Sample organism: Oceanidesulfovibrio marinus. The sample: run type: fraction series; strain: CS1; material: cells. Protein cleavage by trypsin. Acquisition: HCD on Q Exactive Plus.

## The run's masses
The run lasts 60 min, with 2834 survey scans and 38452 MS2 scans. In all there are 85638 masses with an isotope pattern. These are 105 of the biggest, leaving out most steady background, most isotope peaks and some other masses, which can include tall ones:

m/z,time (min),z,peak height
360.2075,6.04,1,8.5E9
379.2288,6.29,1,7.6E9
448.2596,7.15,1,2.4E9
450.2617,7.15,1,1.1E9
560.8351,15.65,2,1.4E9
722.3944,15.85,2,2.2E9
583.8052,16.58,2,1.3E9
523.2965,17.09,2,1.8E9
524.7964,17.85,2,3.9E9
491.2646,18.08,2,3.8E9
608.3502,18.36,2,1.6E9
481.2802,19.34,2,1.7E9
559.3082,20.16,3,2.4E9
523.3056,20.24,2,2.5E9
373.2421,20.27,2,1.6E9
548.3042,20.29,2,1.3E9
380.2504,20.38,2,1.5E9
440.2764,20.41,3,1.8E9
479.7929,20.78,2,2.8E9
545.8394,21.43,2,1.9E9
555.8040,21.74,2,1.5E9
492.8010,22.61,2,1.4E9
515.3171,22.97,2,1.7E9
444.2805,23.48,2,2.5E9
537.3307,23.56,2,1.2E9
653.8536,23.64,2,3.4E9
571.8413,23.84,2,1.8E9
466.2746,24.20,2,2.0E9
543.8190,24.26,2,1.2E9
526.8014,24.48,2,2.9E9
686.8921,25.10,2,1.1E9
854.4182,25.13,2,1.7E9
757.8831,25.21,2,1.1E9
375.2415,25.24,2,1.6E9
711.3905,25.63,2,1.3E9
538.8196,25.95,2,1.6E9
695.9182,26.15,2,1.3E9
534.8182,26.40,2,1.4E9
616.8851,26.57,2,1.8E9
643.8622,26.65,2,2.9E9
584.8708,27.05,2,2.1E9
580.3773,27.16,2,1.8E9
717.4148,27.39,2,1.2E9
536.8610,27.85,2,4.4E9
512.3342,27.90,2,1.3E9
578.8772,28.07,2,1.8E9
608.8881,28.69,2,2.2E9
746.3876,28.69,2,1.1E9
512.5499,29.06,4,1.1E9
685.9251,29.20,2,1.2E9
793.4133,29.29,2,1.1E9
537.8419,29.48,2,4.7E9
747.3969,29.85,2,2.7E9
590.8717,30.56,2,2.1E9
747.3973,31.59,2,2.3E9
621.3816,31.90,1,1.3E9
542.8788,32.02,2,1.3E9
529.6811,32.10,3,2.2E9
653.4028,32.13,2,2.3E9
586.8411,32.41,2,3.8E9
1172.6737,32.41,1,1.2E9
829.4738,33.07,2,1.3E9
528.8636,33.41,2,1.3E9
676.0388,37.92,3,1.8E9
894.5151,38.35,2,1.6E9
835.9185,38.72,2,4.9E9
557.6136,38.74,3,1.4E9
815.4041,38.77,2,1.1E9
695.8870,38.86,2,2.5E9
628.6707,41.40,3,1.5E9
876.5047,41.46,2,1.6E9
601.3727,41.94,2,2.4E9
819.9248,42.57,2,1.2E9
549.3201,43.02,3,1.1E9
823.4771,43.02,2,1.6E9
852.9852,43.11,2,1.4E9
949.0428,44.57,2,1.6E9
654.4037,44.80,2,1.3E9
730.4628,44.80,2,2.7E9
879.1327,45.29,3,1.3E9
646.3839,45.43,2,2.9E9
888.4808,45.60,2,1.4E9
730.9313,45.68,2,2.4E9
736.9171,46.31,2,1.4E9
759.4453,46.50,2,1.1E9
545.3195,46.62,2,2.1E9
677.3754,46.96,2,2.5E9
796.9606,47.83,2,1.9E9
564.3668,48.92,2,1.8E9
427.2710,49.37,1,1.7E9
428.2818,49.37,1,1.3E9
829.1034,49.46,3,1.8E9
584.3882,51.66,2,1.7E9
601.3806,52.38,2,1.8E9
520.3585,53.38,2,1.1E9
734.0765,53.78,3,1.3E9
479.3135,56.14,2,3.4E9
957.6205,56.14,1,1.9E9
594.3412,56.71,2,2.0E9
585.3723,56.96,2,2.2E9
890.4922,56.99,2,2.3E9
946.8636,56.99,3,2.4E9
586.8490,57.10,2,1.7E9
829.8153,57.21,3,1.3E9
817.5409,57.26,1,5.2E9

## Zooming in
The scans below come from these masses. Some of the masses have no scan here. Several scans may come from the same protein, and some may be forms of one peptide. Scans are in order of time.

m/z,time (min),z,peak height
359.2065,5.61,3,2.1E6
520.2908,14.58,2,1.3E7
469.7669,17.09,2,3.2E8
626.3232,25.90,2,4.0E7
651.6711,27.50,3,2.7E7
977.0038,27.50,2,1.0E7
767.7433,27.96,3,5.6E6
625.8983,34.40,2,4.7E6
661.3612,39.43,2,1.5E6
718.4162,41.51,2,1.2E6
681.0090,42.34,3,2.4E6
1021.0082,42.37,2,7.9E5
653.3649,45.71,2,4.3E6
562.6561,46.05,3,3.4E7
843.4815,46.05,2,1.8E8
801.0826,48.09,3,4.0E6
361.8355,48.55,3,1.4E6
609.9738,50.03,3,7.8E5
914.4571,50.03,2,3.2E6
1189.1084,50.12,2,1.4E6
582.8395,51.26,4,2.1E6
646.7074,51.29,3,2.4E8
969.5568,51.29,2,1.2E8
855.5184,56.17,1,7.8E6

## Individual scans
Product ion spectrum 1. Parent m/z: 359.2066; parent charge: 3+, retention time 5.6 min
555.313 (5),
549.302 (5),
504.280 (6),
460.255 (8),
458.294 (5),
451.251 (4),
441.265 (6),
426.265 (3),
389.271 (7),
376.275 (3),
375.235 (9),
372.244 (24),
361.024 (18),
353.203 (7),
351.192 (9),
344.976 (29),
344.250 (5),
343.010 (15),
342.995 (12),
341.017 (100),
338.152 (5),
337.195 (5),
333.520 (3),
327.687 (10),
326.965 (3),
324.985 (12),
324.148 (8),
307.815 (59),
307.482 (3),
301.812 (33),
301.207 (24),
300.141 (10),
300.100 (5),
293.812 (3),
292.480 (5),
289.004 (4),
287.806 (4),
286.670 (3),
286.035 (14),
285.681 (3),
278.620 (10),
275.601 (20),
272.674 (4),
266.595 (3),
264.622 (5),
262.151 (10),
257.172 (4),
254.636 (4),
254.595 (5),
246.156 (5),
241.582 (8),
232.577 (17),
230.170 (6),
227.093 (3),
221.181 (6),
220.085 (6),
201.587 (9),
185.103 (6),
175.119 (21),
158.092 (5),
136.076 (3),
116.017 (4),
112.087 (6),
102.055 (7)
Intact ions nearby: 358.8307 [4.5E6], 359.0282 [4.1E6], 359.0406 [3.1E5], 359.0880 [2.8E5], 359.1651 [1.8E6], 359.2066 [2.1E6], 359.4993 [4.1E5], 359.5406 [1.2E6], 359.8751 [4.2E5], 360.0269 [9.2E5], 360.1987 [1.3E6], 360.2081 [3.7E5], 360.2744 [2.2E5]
Peak annotations:
y1 +R	175.119
y2 +S	262.151
y3 +I	375.235
y4 +E	504.280
b3++ +[TMT6plex]-RGE	286.670
b4++ +E	351.192
b6++ +IS	451.251
y1-NH3	158.092
b2-NH3	426.265
b3-NH3	555.313
p-H2O+++	353.203
E immonium	102.055
R-NH3 immonium	112.087
whole tag	230.170
Proposed peptide: [TMT6plex]-RGEEISR
Est. probability: 0.90
Lower-ranked matches: none close
From: Uncharacterized protein (E8L03_06880, A0ABX6NEL9)

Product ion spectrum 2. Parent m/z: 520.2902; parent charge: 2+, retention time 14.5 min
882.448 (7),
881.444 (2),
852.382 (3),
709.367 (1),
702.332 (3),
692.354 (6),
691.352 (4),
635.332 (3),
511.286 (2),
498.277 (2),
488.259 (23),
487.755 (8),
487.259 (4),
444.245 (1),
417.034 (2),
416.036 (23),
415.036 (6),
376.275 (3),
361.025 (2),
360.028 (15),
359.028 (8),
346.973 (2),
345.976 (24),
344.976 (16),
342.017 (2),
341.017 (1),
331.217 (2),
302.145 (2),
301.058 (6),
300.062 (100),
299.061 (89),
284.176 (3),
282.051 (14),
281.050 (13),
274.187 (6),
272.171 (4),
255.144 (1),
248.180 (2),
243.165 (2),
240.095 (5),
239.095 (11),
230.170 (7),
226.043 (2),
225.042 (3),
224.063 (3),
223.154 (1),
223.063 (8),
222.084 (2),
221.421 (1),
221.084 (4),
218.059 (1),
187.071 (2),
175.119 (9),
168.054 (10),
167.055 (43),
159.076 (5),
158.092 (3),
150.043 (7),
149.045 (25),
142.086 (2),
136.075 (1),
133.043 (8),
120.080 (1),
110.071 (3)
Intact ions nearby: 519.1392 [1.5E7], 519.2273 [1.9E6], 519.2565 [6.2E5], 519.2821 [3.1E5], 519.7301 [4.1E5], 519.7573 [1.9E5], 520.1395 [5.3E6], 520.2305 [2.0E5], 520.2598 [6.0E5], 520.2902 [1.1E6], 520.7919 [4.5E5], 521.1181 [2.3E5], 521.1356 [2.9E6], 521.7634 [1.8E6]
Peak annotations:
y1 +R	175.119
y7	709.367
b1 +[TMT6plex]-T	331.217
y1-NH3	158.092
y3-NH3	302.145
y7-H2O	691.352
p-H2O++	511.286
F immonium	120.080
whole tag	230.170
Proposed peptide: [TMT6plex]-TFATAGSR
Est. probability: 0.90
Lower-ranked matches: none close
From: MetA-pathway of phenol degradation (E8L03_07215, A0ABX6NGK6)

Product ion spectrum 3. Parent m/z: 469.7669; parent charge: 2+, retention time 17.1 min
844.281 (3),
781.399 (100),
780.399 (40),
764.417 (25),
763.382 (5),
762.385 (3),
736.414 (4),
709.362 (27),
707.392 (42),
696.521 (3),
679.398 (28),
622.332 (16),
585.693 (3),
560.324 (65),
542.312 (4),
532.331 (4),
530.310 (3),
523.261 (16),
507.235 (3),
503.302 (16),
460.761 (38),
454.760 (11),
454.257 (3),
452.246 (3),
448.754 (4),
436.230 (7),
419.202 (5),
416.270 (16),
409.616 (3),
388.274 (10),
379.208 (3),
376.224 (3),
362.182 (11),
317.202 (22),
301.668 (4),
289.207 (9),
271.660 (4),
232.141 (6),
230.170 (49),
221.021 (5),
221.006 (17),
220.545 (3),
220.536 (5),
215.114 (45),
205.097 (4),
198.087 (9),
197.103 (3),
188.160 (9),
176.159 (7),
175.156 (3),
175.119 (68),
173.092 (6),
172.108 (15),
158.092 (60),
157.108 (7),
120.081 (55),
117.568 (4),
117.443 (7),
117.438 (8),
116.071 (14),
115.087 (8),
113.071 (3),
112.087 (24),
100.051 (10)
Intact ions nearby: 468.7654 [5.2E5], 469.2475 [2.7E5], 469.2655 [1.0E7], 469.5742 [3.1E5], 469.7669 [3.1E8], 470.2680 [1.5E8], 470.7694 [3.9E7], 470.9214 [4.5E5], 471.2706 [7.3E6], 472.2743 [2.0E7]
Peak annotations:
y1 +R	175.119
y2 +G	232.141
y3 +F	379.208
y4 +G	436.230
y5 +S	523.261
y6 +V	622.332
b1 +[TMT6plex]-S	317.202
b2 +V	416.270
b3 +S	503.302
b4 +G	560.324
b5 +F	707.392
b6 +G	764.417
y1-H2O	157.108
y1-NH3	158.092
y2-NH3	215.114
y3-NH3	362.182
y4-NH3	419.202
b4-H2O	542.312
a1	289.207
a2	388.274
a4	532.331
a5	679.398
a6	736.414
p-H2O++	460.761
int(GF)	205.097
R-NH3 immonium	112.087
F immonium	120.081
whole tag	230.170
Proposed peptide: [TMT6plex]-SVSGFGR
Est. probability: 0.99
Lower-ranked matches: none close
From: Pyridoxamine 5'-phosphate oxidase family protein (DQK91_10980, A0A6P1ZK55)

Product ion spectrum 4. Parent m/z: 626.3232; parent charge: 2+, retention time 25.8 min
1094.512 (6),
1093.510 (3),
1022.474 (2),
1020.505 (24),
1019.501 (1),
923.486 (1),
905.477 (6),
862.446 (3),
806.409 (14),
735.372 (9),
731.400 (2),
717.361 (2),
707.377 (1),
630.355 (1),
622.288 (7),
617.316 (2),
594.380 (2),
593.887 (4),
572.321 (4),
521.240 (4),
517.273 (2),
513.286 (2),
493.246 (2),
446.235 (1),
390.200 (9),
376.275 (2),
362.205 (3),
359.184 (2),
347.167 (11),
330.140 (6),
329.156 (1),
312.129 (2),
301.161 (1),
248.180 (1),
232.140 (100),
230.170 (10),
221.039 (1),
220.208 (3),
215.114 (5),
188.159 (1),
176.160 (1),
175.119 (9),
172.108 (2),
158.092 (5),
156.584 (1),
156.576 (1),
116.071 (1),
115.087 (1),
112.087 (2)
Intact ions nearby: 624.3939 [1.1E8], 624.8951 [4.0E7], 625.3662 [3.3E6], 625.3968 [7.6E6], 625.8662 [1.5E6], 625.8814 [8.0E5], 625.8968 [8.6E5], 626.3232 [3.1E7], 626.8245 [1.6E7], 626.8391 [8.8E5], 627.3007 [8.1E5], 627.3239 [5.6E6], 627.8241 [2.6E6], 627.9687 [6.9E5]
Peak annotations:
y1 +R	175.119
y2 +G	232.140
y3 +N[Deamidated]	347.167
y4 +V	446.235
y5 +A	517.273
y6 +I	630.355
y7 +T	731.400
y8 +M	862.446
b1 +[TMT6plex]-C[Carbamidomethyl]	390.200
b2 +M	521.240
b3 +T	622.288
b4 +I	735.372
b5 +A	806.409
b6 +V	905.477
b7 +N[Deamidated]	1020.505
y1-NH3	158.092
y2-NH3	215.114
y3-H2O	329.156
y3-NH3	330.140
b4-H2O	717.361
a1	362.205
a2	493.246
a4	707.377
p-H2O++	617.316
R-NH3 immonium	112.087
whole tag	230.170
Proposed peptide: [TMT6plex]-C[Carbamidomethyl]MTIAVN[Deamidated]GR
Est. probability: 0.99
Lower-ranked matches: none close
From: Class II fructose-bisphosphate aldolase (E8L03_19360, A0ABX6NJV8)

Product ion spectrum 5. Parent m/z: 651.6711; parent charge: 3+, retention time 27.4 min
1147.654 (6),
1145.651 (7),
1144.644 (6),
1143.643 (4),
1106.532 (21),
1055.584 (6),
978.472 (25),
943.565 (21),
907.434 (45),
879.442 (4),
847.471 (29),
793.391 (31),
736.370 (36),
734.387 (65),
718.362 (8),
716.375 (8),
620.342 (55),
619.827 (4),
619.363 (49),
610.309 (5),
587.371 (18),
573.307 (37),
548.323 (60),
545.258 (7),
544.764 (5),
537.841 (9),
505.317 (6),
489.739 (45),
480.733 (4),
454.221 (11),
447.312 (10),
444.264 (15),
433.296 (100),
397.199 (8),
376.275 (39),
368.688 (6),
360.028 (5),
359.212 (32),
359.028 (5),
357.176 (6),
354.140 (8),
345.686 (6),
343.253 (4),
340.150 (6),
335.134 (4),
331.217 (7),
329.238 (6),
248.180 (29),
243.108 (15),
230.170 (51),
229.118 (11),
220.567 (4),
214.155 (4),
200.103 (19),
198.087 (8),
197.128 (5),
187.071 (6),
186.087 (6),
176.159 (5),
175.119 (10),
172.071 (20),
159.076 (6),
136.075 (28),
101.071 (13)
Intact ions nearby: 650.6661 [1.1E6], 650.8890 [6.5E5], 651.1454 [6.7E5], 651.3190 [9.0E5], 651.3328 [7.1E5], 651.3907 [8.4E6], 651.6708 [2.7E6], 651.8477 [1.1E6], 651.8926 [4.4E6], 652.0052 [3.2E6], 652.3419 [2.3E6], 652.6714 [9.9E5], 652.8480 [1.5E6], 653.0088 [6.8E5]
Peak annotations:
y1 +K[TMT6plex]	376.275
y2 +G	433.296
y3 +D	548.323
y4 +A	619.363
y5 +D	734.387
y6 +L	847.471
b1 +[TMT6plex]-V	329.238
b2 +N[Deamidated]	444.264
b3 +E	573.307
b4 +Y	736.370
b5 +G	793.391
b6 +N	907.434
b7 +A	978.472
b8 +Q	1106.532
y5-H2O	716.375
b4-H2O	718.362
a6	879.442
int(DA-CO)	159.076
int(GN)	172.071
int(NA)	186.087
int(DA)	187.071
int(AQ)	200.103
int(LD)	229.118
int(GNA)	243.108
int(YGN)	335.134
int(QLD)	357.176
Q immonium	101.071
Y immonium	136.075
whole tag	230.170
Proposed peptide: [TMT6plex]-VN[Deamidated]EYGNAQLDADGK[TMT6plex]
Est. probability: 0.99
Lower-ranked matches: none close
From: Class II fructose-bisphosphate aldolase (E8L03_19360, A0ABX6NJV8)

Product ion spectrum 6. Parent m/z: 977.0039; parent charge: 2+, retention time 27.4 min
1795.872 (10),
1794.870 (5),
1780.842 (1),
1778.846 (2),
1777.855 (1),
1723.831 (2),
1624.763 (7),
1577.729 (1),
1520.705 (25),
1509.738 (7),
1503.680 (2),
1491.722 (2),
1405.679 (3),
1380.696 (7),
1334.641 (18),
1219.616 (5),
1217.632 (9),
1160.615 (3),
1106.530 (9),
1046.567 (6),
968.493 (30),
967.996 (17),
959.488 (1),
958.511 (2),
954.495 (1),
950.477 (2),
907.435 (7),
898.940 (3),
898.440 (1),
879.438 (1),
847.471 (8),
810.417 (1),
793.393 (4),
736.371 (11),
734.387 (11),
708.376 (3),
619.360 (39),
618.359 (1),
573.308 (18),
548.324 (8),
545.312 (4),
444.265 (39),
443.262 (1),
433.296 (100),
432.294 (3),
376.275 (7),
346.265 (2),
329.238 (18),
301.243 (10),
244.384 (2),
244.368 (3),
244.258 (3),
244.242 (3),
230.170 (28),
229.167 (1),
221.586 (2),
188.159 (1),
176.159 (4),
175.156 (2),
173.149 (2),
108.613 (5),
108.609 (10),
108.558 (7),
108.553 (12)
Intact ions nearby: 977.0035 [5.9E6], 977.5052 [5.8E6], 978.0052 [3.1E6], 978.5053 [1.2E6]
The same neutral mass as scan 5, at another charge and at about the same time. Recurring here: scan 5's b6, b8, y1, y2, y3, y4, y5 and y6.
Peak annotations:
y1 +K[TMT6plex]	376.275
y2 +G	433.296
y3 +D	548.324
y4 +A	619.360
y5 +D	734.387
y6 +L	847.471
y8 +AQ	1046.567
y9 +N	1160.615
y10 +G	1217.632
y11 +Y	1380.696
y12 +E	1509.738
y13 +N[Deamidated]	1624.763
b1 +[TMT6plex]-V	329.238
b2 +N[Deamidated]	444.265
b3 +E	573.308
b4 +Y	736.371
b5 +G	793.393
b6 +N	907.435
b8 +AQ	1106.530
b9 +L	1219.616
b10 +D	1334.641
b11 +A	1405.679
b12 +D	1520.705
b13 +G	1577.729
y7-NH3	958.511
y12-H2O	1491.722
b12-NH3	1503.680
a1	301.243
a3	545.312
a4	708.376
a6	879.438
p-H2O++	967.996
p-NH3++	968.493
whole tag	230.170
Proposed peptide: [TMT6plex]-VN[Deamidated]EYGNAQLDADGK[TMT6plex]
Est. probability: 0.99
Lower-ranked matches: none close
From: Class II fructose-bisphosphate aldolase (E8L03_19360, A0ABX6NJV8)

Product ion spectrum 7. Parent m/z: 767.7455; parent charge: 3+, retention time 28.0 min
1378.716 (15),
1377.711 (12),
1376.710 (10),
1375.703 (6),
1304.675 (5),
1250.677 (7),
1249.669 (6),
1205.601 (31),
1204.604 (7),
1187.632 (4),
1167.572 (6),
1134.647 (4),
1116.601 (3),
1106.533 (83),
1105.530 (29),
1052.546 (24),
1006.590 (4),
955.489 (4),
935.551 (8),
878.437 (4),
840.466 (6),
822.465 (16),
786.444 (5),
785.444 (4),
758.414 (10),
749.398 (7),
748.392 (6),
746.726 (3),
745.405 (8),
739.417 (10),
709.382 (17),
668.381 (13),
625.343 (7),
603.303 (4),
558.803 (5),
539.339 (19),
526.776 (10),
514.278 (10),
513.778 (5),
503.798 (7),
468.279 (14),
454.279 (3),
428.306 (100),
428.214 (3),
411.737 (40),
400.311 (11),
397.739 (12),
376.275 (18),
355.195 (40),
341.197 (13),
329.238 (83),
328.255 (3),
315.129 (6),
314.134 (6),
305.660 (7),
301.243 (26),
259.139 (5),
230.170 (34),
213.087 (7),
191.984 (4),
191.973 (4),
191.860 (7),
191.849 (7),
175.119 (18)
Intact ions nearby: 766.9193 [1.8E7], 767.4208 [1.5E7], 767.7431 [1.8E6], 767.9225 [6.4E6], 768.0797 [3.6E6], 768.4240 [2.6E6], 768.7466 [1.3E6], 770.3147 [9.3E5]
Peak annotations:
y1 +K[TMT6plex]	376.275
y2 +Y	539.339
y3 +E	668.381
y4 +A	739.417
y5 +T	840.466
y6 +D	955.489
y7 +P	1052.546
y7++	526.776
y8 +D	1167.572
b4++	305.660
b5 +V	709.382
b5++	355.195
b6 +I	822.465
b6++	411.737
b7 +I	935.551
b7++	468.279
b8 +A	1006.590
b8++	503.798
b9 +Q	1134.647
b10 +D	1249.669
b10++	625.343
int(PDT)	314.134
int(AQD)	315.129
int(IAQD)	428.214
whole tag	230.170
b10 isotope	1250.677
Proposed peptide: [TMT6plex]-EHGGVIIAQDPDTAEYK[TMT6plex]
Est. probability: 0.99
Lower-ranked matches: none close
From: protein-glutamate O-methyltransferase (E8L03_18395, A0ABX6NM43)

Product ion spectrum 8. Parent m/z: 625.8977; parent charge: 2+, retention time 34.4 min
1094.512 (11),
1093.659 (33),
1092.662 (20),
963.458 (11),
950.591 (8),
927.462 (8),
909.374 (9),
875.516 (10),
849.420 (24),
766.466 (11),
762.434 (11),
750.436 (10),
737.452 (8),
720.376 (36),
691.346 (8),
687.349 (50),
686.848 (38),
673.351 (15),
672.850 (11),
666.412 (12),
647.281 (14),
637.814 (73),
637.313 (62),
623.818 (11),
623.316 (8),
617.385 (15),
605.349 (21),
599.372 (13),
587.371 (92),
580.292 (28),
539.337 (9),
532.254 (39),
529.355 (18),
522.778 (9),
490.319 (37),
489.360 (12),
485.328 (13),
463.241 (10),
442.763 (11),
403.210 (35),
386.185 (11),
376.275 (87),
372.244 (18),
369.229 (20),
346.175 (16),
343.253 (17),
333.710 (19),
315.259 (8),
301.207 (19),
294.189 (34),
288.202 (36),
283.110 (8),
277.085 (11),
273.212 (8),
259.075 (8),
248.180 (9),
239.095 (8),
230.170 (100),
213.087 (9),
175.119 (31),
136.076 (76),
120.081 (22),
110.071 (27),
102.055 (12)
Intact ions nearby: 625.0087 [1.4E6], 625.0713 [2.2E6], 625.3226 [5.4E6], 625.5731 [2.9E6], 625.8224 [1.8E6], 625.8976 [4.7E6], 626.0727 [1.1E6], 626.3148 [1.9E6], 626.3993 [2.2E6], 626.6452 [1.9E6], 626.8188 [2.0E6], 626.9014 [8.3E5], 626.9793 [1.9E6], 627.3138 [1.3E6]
Peak annotations:
y1 +K[TMT6plex]	376.275
y2 +I	489.360
y4 +NY	766.466
y6 +AL	950.591
b1 +[TMT6plex]-A	301.207
b2 +A	372.244
b3 +L	485.328
b4 +N	599.372
b5 +Y	762.434
b6 +I	875.516
a1	273.212
p-NH3++	617.385
Y immonium	136.076
whole tag	230.170
Proposed peptide: [TMT6plex]-AALNYIK[TMT6plex]
Est. probability: 0.98
Lower-ranked matches: none close
From: Asparagine synthetase domain-containing protein (E8L03_10765, A0ABX6NFJ5)

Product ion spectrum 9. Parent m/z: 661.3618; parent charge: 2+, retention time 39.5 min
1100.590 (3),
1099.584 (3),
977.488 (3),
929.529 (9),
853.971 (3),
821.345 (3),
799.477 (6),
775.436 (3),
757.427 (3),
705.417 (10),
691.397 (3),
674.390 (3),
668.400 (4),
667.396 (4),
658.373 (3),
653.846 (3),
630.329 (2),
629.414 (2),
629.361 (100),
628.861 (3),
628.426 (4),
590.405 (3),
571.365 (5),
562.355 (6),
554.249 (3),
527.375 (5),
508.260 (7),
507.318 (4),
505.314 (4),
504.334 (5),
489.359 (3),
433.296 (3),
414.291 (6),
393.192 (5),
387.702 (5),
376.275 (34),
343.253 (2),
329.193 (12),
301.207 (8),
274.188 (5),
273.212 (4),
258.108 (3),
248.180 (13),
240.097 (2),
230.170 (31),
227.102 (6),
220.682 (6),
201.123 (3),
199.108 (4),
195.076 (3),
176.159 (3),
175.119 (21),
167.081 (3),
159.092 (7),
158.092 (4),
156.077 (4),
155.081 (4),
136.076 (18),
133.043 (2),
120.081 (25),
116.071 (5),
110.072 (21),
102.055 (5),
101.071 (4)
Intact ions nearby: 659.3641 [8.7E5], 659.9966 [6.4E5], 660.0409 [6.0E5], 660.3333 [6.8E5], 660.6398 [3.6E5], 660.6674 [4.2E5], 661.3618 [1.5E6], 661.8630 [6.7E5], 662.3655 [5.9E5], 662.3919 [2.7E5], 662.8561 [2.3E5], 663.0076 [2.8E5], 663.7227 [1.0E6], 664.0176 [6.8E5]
Peak annotations:
y1 +R	175.119
y3 +M[Oxidation]A	393.192
b1 +[TMT6plex]-A	301.207
b2 +L	414.291
b3 +L	527.375
b4 +T	628.426
b6 +WD	929.529
y1-NH3	158.092
y3-CH4SO	329.193
a1	273.212
p-CH4SO++	629.361
W immonium	159.092
whole tag	230.170
Proposed peptide: [TMT6plex]-ALLTWDM[Oxidation]AR
Est. probability: 0.90
Lower-ranked matches: none close
From: Polysaccharide deacetylase family protein (DQK91_16300, A0A6P1ZD07)

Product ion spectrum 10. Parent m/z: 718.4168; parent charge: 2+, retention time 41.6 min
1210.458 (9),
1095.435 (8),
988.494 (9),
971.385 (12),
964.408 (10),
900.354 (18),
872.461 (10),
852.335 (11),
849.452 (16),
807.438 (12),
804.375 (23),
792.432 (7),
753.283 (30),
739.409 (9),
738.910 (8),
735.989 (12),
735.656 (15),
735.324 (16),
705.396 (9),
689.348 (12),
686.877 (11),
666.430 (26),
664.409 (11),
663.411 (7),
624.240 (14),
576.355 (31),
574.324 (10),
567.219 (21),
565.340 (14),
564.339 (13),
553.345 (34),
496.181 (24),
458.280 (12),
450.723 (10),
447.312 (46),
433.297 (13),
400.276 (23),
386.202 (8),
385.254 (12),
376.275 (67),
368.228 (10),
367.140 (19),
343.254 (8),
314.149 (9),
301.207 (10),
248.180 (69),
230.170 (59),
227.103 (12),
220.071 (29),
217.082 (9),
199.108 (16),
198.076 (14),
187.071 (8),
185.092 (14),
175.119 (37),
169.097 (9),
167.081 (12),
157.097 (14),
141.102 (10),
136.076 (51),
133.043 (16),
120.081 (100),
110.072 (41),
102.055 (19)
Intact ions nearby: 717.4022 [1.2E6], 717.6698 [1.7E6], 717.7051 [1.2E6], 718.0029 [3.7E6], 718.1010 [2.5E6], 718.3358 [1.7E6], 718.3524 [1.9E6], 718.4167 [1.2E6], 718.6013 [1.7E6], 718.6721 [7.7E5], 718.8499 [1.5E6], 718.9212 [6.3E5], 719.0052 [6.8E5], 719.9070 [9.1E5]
Peak annotations:
y1 +K[TMT6plex]	376.275
y2 +G	433.297
y4 +MV	663.411
b1 +[TMT6plex]-I	343.254
b2 +D	458.280
E immonium	102.055
whole tag	230.170
Proposed peptide: [TMT6plex]-IDVESMVGK[TMT6plex]
Est. probability: 0.90
Lower-ranked matches: none close
From: Pyridoxamine 5'-phosphate oxidase family protein (DQK91_10980, A0A6P1ZK55)

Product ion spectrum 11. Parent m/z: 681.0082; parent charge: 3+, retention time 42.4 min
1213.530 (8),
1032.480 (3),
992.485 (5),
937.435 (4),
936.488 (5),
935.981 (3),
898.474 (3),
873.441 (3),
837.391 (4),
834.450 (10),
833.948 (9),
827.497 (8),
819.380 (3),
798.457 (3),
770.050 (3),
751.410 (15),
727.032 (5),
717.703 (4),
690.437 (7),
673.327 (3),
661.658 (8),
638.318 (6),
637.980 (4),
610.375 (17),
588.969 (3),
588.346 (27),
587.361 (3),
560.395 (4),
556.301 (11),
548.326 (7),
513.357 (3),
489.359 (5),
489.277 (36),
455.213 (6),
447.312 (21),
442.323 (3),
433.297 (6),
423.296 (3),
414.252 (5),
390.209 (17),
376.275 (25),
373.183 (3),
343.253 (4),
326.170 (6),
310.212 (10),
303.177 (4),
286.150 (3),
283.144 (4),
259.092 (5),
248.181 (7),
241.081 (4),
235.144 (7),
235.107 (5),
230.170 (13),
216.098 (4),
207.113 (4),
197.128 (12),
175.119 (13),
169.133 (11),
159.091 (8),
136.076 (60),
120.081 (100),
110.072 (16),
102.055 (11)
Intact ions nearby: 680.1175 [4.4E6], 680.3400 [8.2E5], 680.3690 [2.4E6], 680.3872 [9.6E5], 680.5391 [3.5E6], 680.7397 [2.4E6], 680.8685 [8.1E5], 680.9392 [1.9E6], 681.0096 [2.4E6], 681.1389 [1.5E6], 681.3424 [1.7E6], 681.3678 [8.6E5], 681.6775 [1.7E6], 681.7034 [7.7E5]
Peak annotations:
y1 +K[TMT6plex]	376.275
y2 +A	447.312
y3 +Y	610.375
b6	837.391
b10	1213.530
b6-H2O	819.380
F immonium	120.081
Y immonium	136.076
whole tag	230.170
Proposed peptide: [TMT6plex]-FGNDSSFDGGFAYAK[TMT6plex]
Est. probability: 0.90
Lower-ranked matches: none close
From: Asparagine synthetase domain-containing protein (E8L03_10765, A0ABX6NFJ5)
Apparently also in the isolation window: [TMT6plex]-LVFTHPFEAGHTM[Oxidation]DM[Oxidation]APVEEFYVVSQR [z=5] - y1 175.119, y2 303.177, y3 390.209, b2 442.323, y4 489.277, y5 588.346, b4 690.437, y6 751.410, b5 827.497, y7 898.474

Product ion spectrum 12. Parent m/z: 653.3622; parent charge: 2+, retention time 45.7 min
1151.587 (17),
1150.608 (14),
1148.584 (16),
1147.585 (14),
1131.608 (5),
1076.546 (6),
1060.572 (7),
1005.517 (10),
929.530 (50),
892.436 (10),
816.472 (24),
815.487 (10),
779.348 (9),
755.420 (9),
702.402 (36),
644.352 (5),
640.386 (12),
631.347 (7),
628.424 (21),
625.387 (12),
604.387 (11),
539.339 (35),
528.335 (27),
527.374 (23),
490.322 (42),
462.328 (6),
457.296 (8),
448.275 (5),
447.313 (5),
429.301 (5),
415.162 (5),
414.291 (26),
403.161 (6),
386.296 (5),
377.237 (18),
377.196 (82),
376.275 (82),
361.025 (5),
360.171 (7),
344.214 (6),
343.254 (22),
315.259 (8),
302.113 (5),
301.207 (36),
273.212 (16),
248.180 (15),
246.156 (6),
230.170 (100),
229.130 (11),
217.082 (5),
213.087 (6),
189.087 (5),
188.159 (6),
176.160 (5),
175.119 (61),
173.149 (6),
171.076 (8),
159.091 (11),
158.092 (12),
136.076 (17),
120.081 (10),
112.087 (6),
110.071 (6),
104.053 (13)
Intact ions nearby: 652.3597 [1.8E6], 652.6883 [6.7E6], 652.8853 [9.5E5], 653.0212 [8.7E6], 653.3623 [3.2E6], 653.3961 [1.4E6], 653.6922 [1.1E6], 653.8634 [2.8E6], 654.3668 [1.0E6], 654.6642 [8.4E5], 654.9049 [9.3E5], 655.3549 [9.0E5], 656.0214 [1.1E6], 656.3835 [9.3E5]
Relative to scan 9, this peptide measures about 16.00 Da lighter. Recurring here: scan 9's b1, b2, b3, b4, b6 and y1. Moved by the same mass: that scan's y3 to 377.196.
Peak annotations:
y1 +R	175.119
y2 +A	246.156
y3 +M	377.196
y6 +TWD	779.348
y7 +L	892.436
y8 +L	1005.517
b1 +[TMT6plex]-A	301.207
b2 +L	414.291
b3 +L	527.374
b4 +T	628.424
b6 +WD	929.530
b7 +M	1060.572
b8 +A	1131.608
y1-NH3	158.092
y2-NH3	229.130
y3-NH3	360.171
a1	273.212
a2	386.296
p-H2O++	644.352
int(TWD)	403.161
M immonium	104.053
R-NH3 immonium	112.087
W immonium	159.091
whole tag	230.170
Proposed peptide: [TMT6plex]-ALLTWDMAR
Est. probability: 0.99
Lower-ranked matches: none close
From: Polysaccharide deacetylase family protein (DQK91_16300, A0A6P1ZD07)

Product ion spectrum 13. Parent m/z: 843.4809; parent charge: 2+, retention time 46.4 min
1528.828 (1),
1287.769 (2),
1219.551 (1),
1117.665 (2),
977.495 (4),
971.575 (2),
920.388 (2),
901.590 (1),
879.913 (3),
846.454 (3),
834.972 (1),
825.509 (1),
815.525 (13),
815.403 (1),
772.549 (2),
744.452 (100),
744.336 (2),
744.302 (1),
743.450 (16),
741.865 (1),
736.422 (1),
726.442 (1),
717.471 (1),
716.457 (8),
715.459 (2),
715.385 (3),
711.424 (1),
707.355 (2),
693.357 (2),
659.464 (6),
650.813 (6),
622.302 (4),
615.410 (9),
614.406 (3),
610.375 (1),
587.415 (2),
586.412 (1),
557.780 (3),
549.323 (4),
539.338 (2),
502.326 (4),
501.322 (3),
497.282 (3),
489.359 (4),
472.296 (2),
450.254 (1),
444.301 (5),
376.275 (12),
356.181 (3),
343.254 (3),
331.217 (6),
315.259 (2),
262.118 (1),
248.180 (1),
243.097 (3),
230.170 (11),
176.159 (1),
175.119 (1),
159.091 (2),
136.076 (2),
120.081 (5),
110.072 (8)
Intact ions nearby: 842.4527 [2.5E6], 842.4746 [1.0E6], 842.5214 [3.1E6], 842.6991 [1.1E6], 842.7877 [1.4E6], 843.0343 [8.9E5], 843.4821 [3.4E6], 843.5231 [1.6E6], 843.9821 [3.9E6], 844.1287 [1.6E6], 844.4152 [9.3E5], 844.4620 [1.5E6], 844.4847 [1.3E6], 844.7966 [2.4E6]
Peak annotations:
y1 +K[TMT6plex]	376.275
y2 +Y	539.338
y3 +A	610.375
y4 +T	711.424
y6 +FL	971.575
b1 +[TMT6plex]-I	343.254
b2 +E	472.296
b4 +QD	715.385
a1	315.259
a2	444.301
p-NH3++	834.972
F immonium	120.081
Y immonium	136.076
whole tag	230.170
Proposed peptide: [TMT6plex]-IEQDFLTAYK[TMT6plex]
Est. probability: 0.90
Lower-ranked matches: none close
From: GatB/YqeY domain-containing protein (E8L03_04380, A0ABX6NC84)
Apparently also in the isolation window: [TMT6plex]-GYVPAEMHEGLSEEIGLIK[TMT6plex] [z=3] - b2 450.254, y2 489.359, b3 549.323, y4 659.464, y5 772.549, b6 846.454, y6 901.590, b7 977.495, y8 1117.665, y10 1287.769

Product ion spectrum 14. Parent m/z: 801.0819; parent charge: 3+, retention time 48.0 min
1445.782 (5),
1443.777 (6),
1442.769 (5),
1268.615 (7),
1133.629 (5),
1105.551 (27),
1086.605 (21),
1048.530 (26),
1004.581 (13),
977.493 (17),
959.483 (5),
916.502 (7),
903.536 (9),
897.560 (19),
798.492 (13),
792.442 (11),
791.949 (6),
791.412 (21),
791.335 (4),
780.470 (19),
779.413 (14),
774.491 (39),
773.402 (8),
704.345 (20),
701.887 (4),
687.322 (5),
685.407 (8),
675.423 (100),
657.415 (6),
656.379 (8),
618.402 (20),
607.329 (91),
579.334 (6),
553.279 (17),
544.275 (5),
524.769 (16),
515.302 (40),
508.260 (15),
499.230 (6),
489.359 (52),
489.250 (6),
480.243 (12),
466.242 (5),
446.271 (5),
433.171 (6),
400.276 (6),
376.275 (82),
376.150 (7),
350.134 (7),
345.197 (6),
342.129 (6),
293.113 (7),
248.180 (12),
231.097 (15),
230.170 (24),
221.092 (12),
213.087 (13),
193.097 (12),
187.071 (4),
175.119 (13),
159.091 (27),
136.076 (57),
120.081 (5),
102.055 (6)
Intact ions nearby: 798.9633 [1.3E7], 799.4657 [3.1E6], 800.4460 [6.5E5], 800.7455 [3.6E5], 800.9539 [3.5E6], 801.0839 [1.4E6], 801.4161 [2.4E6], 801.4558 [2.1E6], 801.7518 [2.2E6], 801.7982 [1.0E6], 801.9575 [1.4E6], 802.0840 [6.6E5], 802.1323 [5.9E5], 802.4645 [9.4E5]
Peak annotations:
y1 +K[TMT6plex]	376.275
y2 +I	489.359
y3 +E	618.402
y4 +G	675.423
y5 +V	774.491
y6 +E	903.536
y7 +T	1004.581
y8 +E	1133.629
b1 +[TMT6plex]-D	345.197
b2 +Y	508.260
b3 +V	607.329
b5 +PS	791.412
b6 +W	977.493
b7 +A	1048.530
b8 +G	1105.551
b9 +Y	1268.615
y4-H2O	657.415
b5-H2O	773.402
b6-H2O	959.483
a3	579.334
int(GE)	187.071
int(GY-CO)	193.097
int(ET-H2O)	213.087
int(GY)	221.092
int(ET)	231.097
int(YE)	293.113
int(GYE)	350.134
int(PSWAG)	499.230
E immonium	102.055
Y immonium	136.076
W immonium	159.091
whole tag	230.170
Proposed peptide: [TMT6plex]-DYVPSWAGYETEVGEIK[TMT6plex]
Est. probability: 0.99
Lower-ranked matches: none close
From: Class II fructose-bisphosphate aldolase (E8L03_19360, A0ABX6NJV8)
Apparently also in the isolation window: [TMT6plex]-GLDGILVPGGFGNR [z=2] - y1 175.119, b2 400.276, b3 515.302, b5 685.407, y7 704.345, b6 798.492, b7 897.560, y9 916.502, y11 1086.605

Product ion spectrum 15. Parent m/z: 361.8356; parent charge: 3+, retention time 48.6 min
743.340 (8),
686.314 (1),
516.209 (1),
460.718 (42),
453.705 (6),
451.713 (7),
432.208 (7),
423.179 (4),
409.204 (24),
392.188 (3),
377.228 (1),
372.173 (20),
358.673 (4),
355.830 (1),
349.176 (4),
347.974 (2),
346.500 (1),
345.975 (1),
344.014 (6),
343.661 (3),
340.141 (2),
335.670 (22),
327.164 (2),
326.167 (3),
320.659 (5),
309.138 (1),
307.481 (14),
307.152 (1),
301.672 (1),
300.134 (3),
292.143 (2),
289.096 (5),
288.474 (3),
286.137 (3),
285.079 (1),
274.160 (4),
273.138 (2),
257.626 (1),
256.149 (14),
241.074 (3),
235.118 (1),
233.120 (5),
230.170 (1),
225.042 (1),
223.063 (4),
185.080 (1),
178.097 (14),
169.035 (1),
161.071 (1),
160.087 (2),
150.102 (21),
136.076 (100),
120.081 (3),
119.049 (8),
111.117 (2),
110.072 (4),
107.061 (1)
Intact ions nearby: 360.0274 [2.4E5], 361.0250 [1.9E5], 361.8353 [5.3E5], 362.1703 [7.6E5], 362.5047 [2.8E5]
Peak annotations: none
Proposed peptide: no confident match

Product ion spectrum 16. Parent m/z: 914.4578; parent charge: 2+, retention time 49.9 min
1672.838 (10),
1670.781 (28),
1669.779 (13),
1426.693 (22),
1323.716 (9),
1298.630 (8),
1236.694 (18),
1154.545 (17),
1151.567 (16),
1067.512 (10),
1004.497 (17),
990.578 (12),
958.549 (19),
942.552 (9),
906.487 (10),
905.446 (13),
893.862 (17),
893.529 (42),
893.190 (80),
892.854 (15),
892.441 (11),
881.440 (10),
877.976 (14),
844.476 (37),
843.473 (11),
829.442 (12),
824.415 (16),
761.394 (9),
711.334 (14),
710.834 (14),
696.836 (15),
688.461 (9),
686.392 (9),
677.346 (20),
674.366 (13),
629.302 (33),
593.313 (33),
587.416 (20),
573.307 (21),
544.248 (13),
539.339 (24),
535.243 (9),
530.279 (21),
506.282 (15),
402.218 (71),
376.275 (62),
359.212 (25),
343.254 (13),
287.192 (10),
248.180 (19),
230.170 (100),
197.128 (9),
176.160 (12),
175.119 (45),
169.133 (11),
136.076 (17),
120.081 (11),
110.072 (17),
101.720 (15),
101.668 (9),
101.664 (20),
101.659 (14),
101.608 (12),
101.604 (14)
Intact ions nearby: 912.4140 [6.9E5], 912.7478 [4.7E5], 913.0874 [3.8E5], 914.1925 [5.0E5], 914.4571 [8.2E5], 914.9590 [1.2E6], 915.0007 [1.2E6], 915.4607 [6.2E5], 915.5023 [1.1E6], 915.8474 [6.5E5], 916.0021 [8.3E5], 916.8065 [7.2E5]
Peak annotations:
y1 +R	175.119
y6	674.366
y7 +S	761.394
y9 +GW	1004.497
y10 +F	1151.567
y11 +F	1298.630
y12 +Q	1426.693
b1 +[TMT6plex]-G	287.192
b2 +D	402.218
b3 +Q	530.279
b4 +F	677.346
b5 +F	824.415
b6 +G	881.440
b7 +W	1067.512
b8 +S	1154.545
p-H2O++	905.446
F immonium	120.081
whole tag	230.170
Proposed peptide: [TMT6plex]-GDQFFGWSPVATMR
Est. probability: 0.99
Lower-ranked matches: none close
From: Asparagine synthetase domain-containing protein (E8L03_10765, A0ABX6NFJ5)

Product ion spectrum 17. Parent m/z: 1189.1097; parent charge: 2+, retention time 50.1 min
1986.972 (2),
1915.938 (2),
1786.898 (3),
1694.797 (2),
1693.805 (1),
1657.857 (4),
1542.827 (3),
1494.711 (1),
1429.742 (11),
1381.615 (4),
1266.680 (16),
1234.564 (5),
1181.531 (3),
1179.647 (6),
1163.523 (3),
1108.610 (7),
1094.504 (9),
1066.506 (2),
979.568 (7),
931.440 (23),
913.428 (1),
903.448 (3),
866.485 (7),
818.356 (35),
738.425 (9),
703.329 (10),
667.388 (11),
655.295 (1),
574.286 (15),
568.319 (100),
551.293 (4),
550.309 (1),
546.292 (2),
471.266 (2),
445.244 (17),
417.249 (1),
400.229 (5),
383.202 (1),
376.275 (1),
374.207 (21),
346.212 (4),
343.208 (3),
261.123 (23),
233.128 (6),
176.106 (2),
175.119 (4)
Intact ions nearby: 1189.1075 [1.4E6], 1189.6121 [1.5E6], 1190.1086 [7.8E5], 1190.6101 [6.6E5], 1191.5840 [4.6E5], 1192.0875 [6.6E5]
Peak annotations: none
Proposed peptide: unknown

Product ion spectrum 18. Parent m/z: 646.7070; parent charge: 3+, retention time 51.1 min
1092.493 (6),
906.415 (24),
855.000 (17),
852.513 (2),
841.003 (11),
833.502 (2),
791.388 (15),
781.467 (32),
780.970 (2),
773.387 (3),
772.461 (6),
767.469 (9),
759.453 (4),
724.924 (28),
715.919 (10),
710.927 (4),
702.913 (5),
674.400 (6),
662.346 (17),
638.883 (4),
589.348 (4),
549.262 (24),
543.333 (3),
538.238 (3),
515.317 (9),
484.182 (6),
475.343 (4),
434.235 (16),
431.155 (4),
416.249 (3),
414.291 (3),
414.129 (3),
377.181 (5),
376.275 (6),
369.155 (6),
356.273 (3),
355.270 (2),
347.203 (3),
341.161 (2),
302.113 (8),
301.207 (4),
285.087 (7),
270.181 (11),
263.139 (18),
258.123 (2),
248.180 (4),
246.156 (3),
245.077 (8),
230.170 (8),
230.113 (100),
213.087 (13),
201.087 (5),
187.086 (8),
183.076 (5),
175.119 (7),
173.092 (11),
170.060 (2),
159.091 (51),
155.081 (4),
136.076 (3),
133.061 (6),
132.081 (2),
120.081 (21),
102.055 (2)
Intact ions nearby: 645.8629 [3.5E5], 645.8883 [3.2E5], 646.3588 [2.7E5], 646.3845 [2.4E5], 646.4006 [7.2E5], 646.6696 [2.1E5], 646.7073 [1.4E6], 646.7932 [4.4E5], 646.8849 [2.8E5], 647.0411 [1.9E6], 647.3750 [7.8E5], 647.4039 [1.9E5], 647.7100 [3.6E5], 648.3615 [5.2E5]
Peak annotations:
y1 +N	133.061
y2 +P	230.113
y3 +F	377.181
y6 +ATL	662.346
b1 +[TMT6plex]-A	301.207
b2 +L	414.291
b3 +E	543.333
b9++	589.348
b10++ +V	638.883
b11++ +A	674.400
b12++ +T	724.924
b13++ +L	781.467
b14++ +F	855.000
y2-NH3	213.087
b6-NH3	852.513
b12-H2O++	715.919
b13-H2O++	772.461
int(AT-H2O)	155.081
int(AT)	173.092
E immonium	102.055
F immonium	120.081
whole tag	230.170
Proposed peptide: [TMT6plex]-ALEIGRPPNVATLFPN
Est. probability: 0.99
Lower-ranked matches: none close
From: Class II fructose-bisphosphate aldolase (E8L03_19360, A0ABX6NJV8)

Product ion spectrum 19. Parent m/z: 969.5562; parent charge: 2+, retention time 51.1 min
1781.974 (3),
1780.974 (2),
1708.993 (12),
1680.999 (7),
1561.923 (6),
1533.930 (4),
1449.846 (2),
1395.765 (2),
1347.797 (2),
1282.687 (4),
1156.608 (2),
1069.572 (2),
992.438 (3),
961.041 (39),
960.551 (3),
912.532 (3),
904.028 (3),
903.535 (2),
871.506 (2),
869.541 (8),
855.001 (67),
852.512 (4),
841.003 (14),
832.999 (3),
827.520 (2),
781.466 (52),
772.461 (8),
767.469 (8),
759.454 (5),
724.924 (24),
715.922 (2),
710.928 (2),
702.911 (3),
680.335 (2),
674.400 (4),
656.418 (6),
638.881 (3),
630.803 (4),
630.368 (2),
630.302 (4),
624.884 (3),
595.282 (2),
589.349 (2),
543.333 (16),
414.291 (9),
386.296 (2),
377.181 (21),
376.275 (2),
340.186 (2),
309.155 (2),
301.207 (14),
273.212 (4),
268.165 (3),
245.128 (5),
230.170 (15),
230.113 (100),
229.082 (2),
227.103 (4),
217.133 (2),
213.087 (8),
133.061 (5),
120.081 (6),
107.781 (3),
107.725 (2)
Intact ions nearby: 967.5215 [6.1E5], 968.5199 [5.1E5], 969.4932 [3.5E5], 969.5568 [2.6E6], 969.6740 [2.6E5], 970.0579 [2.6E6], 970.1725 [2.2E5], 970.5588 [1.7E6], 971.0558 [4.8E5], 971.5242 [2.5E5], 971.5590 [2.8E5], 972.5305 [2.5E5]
The same neutral mass as scan 18, at another charge and at about the same time. The peaks in common include that scan's b10++, b11++, b12++, b13++, b14++, y1, y2 and y3.
Peak annotations:
y1 +N	133.061
y2 +P	230.113
y3 +F	377.181
y10	1069.572
y12 +GR	1282.687
y13 +I	1395.765
b1 +[TMT6plex]-A	301.207
b2 +L	414.291
b3 +E	543.333
b4 +I	656.418
b6 +GR	869.541
b9++ +PPN	589.349
b10++ +V	638.881
b11 +A	1347.797
b11++	674.400
b12++ +T	724.924
b13 +L	1561.923
b13++	781.466
b14 +F	1708.993
b14++	855.001
b15++ +P	903.535
y2-NH3	213.087
b6-NH3	852.512
b10-NH3++	630.368
b12-H2O++	715.922
b13-H2O++	772.461
a1	273.212
a2	386.296
a13	1533.930
a14	1680.999
p-H2O++	960.551
p-NH3++	961.041
int(FP-CO)	217.133
int(FP)	245.128
int(PPN)	309.155
F immonium	120.081
whole tag	230.170
Proposed peptide: [TMT6plex]-ALEIGRPPNVATLFPN
Est. probability: 0.99
Lower-ranked matches: none close
From: Class II fructose-bisphosphate aldolase (E8L03_19360, A0ABX6NJV8)

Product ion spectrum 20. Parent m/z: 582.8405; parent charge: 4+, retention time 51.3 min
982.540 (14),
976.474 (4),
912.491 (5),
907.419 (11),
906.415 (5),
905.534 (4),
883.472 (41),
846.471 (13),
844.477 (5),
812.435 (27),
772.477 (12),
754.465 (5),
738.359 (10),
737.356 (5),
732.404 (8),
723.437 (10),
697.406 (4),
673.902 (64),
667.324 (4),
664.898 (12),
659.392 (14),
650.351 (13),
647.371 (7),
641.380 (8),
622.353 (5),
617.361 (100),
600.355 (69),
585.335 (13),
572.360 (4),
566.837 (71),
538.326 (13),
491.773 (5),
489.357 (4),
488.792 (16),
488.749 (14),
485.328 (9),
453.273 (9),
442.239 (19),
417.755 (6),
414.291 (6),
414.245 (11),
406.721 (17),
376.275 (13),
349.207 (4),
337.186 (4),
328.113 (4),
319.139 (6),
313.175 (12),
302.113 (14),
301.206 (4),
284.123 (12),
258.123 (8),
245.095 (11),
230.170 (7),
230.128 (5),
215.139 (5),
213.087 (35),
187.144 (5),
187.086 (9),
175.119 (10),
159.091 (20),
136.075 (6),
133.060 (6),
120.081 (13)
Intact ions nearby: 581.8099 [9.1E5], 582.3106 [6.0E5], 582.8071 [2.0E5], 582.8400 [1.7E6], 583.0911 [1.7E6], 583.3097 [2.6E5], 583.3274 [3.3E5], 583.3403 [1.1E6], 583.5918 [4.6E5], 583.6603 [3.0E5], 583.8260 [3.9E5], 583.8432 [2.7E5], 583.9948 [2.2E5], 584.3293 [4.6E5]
Peak annotations: none
Proposed peptide: not identified

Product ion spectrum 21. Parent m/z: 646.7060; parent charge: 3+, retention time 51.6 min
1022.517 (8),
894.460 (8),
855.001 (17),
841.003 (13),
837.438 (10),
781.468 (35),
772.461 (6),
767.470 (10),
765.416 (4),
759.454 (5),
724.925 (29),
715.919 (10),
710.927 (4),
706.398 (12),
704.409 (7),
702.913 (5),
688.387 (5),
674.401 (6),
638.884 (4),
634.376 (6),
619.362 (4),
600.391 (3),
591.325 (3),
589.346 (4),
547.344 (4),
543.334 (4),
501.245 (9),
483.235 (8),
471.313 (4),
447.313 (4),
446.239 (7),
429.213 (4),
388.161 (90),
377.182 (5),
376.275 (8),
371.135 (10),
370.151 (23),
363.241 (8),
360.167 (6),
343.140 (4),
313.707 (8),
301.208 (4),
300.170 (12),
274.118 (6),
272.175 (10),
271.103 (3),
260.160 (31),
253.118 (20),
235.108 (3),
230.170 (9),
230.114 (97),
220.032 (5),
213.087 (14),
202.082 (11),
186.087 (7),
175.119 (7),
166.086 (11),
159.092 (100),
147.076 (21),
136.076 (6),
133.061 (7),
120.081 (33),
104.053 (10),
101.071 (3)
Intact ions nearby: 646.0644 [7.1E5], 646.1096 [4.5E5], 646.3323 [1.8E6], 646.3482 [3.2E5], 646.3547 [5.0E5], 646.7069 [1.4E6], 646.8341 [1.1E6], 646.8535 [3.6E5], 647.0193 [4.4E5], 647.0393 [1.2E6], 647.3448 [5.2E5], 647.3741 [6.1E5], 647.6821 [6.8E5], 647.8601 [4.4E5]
The same neutral mass as scan 19, at another charge and at about the same time. Recurring here: scan 19's b10++, b11++, b12++, b13++, b14++, y1, y2 and y3.
Peak annotations:
y1 +N	133.061
y2 +P	230.114
y3 +F	377.182
b1 +[TMT6plex]-A	301.208
b3 +LE	543.334
b9++	589.346
b10++ +V	638.884
b11++ +A	674.401
b12++ +T	724.925
b13++ +L	781.468
b14++ +F	855.001
y2-NH3	213.087
b12-H2O++	715.919
b13-H2O++	772.461
F immonium	120.081
whole tag	230.170
Proposed peptide: [TMT6plex]-ALEIGRPPNVATLFPN
Est. probability: 0.99
Lower-ranked matches: none close
From: Class II fructose-bisphosphate aldolase (E8L03_19360, A0ABX6NJV8)

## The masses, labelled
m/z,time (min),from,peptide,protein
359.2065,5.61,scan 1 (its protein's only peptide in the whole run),[TMT6plex]-RGEEISR,Uncharacterized protein (A0ABX6NEL9) (rests on one peptide)
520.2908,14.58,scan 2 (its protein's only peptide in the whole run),[TMT6plex]-TFATAGSR,MetA-pathway of phenol degradation (A0ABX6NGK6) (rests on one peptide)
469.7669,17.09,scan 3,[TMT6plex]-SVSGFGR,Pyridoxamine 5'-phosphate oxidase family protein (A0A6P1ZK55)
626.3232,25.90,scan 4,[TMT6plex]-C[Carbamidomethyl]MTIAVN[Deamidated]GR,Class II fructose-bisphosphate aldolase (A0ABX6NJV8)
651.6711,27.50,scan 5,[TMT6plex]-VN[Deamidated]EYGNAQLDADGK[TMT6plex],Class II fructose-bisphosphate aldolase (A0ABX6NJV8)
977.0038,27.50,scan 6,[TMT6plex]-VN[Deamidated]EYGNAQLDADGK[TMT6plex],Class II fructose-bisphosphate aldolase (A0ABX6NJV8)
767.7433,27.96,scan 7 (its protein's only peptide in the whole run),[TMT6plex]-EHGGVIIAQDPDTAEYK[TMT6plex],protein-glutamate O-methyltransferase (A0ABX6NM43) (rests on one peptide)
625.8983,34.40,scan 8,[TMT6plex]-AALNYIK[TMT6plex],Asparagine synthetase domain-containing protein (A0ABX6NFJ5)
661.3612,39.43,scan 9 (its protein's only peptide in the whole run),[TMT6plex]-ALLTWDM[Oxidation]AR,Polysaccharide deacetylase family protein (A0A6P1ZD07) (rests on one peptide)
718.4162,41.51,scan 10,[TMT6plex]-IDVESMVGK[TMT6plex],Pyridoxamine 5'-phosphate oxidase family protein (A0A6P1ZK55)
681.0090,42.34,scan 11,[TMT6plex]-FGNDSSFDGGFAYAK[TMT6plex],Asparagine synthetase domain-containing protein (A0ABX6NFJ5)
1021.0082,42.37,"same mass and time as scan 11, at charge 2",[TMT6plex]-FGNDSSFDGGFAYAK[TMT6plex],Asparagine synthetase domain-containing protein (A0ABX6NFJ5)
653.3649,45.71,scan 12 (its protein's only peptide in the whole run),[TMT6plex]-ALLTWDMAR,Polysaccharide deacetylase family protein (A0A6P1ZD07) (rests on one peptide)
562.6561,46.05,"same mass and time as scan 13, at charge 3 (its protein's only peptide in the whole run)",[TMT6plex]-IEQDFLTAYK[TMT6plex],GatB/YqeY domain-containing protein (A0ABX6NC84) (rests on one peptide)
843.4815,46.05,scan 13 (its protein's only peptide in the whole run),[TMT6plex]-IEQDFLTAYK[TMT6plex],GatB/YqeY domain-containing protein (A0ABX6NC84) (rests on one peptide)
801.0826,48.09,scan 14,[TMT6plex]-DYVPSWAGYETEVGEIK[TMT6plex],Class II fructose-bisphosphate aldolase (A0ABX6NJV8)
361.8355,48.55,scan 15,unlabelled,-
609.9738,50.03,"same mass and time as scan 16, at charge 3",[TMT6plex]-GDQFFGWSPVATMR,Asparagine synthetase domain-containing protein (A0ABX6NFJ5)
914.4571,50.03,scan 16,[TMT6plex]-GDQFFGWSPVATMR,Asparagine synthetase domain-containing protein (A0ABX6NFJ5)
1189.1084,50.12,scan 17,unlabelled,-
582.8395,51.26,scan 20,unlabelled,-
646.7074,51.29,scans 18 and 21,[TMT6plex]-ALEIGRPPNVATLFPN,Class II fructose-bisphosphate aldolase (A0ABX6NJV8)
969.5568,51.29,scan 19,[TMT6plex]-ALEIGRPPNVATLFPN,Class II fructose-bisphosphate aldolase (A0ABX6NJV8)
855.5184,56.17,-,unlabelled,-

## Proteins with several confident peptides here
- Scans 3 and 10: 2 peptides of Pyridoxamine 5'-phosphate oxidase family protein (DQK91_10980, A0A6P1ZK55). These scans cover residues 95-101 and 142-150 of its 161 residues.
- Scans 4, 5, 6, 14, 18, 19 and 21: 4 peptides of Class II fructose-bisphosphate aldolase (E8L03_19360, A0ABX6NJV8). These scans cover residues 15-30, 51-59, 171-187 and 291-304 of its 431 residues.
- Scans 8, 11 and 16: 3 peptides of Asparagine synthetase domain-containing protein (E8L03_10765, A0ABX6NFJ5). These scans cover residues 67-81, 320-333 and 393-399 of its 561 residues.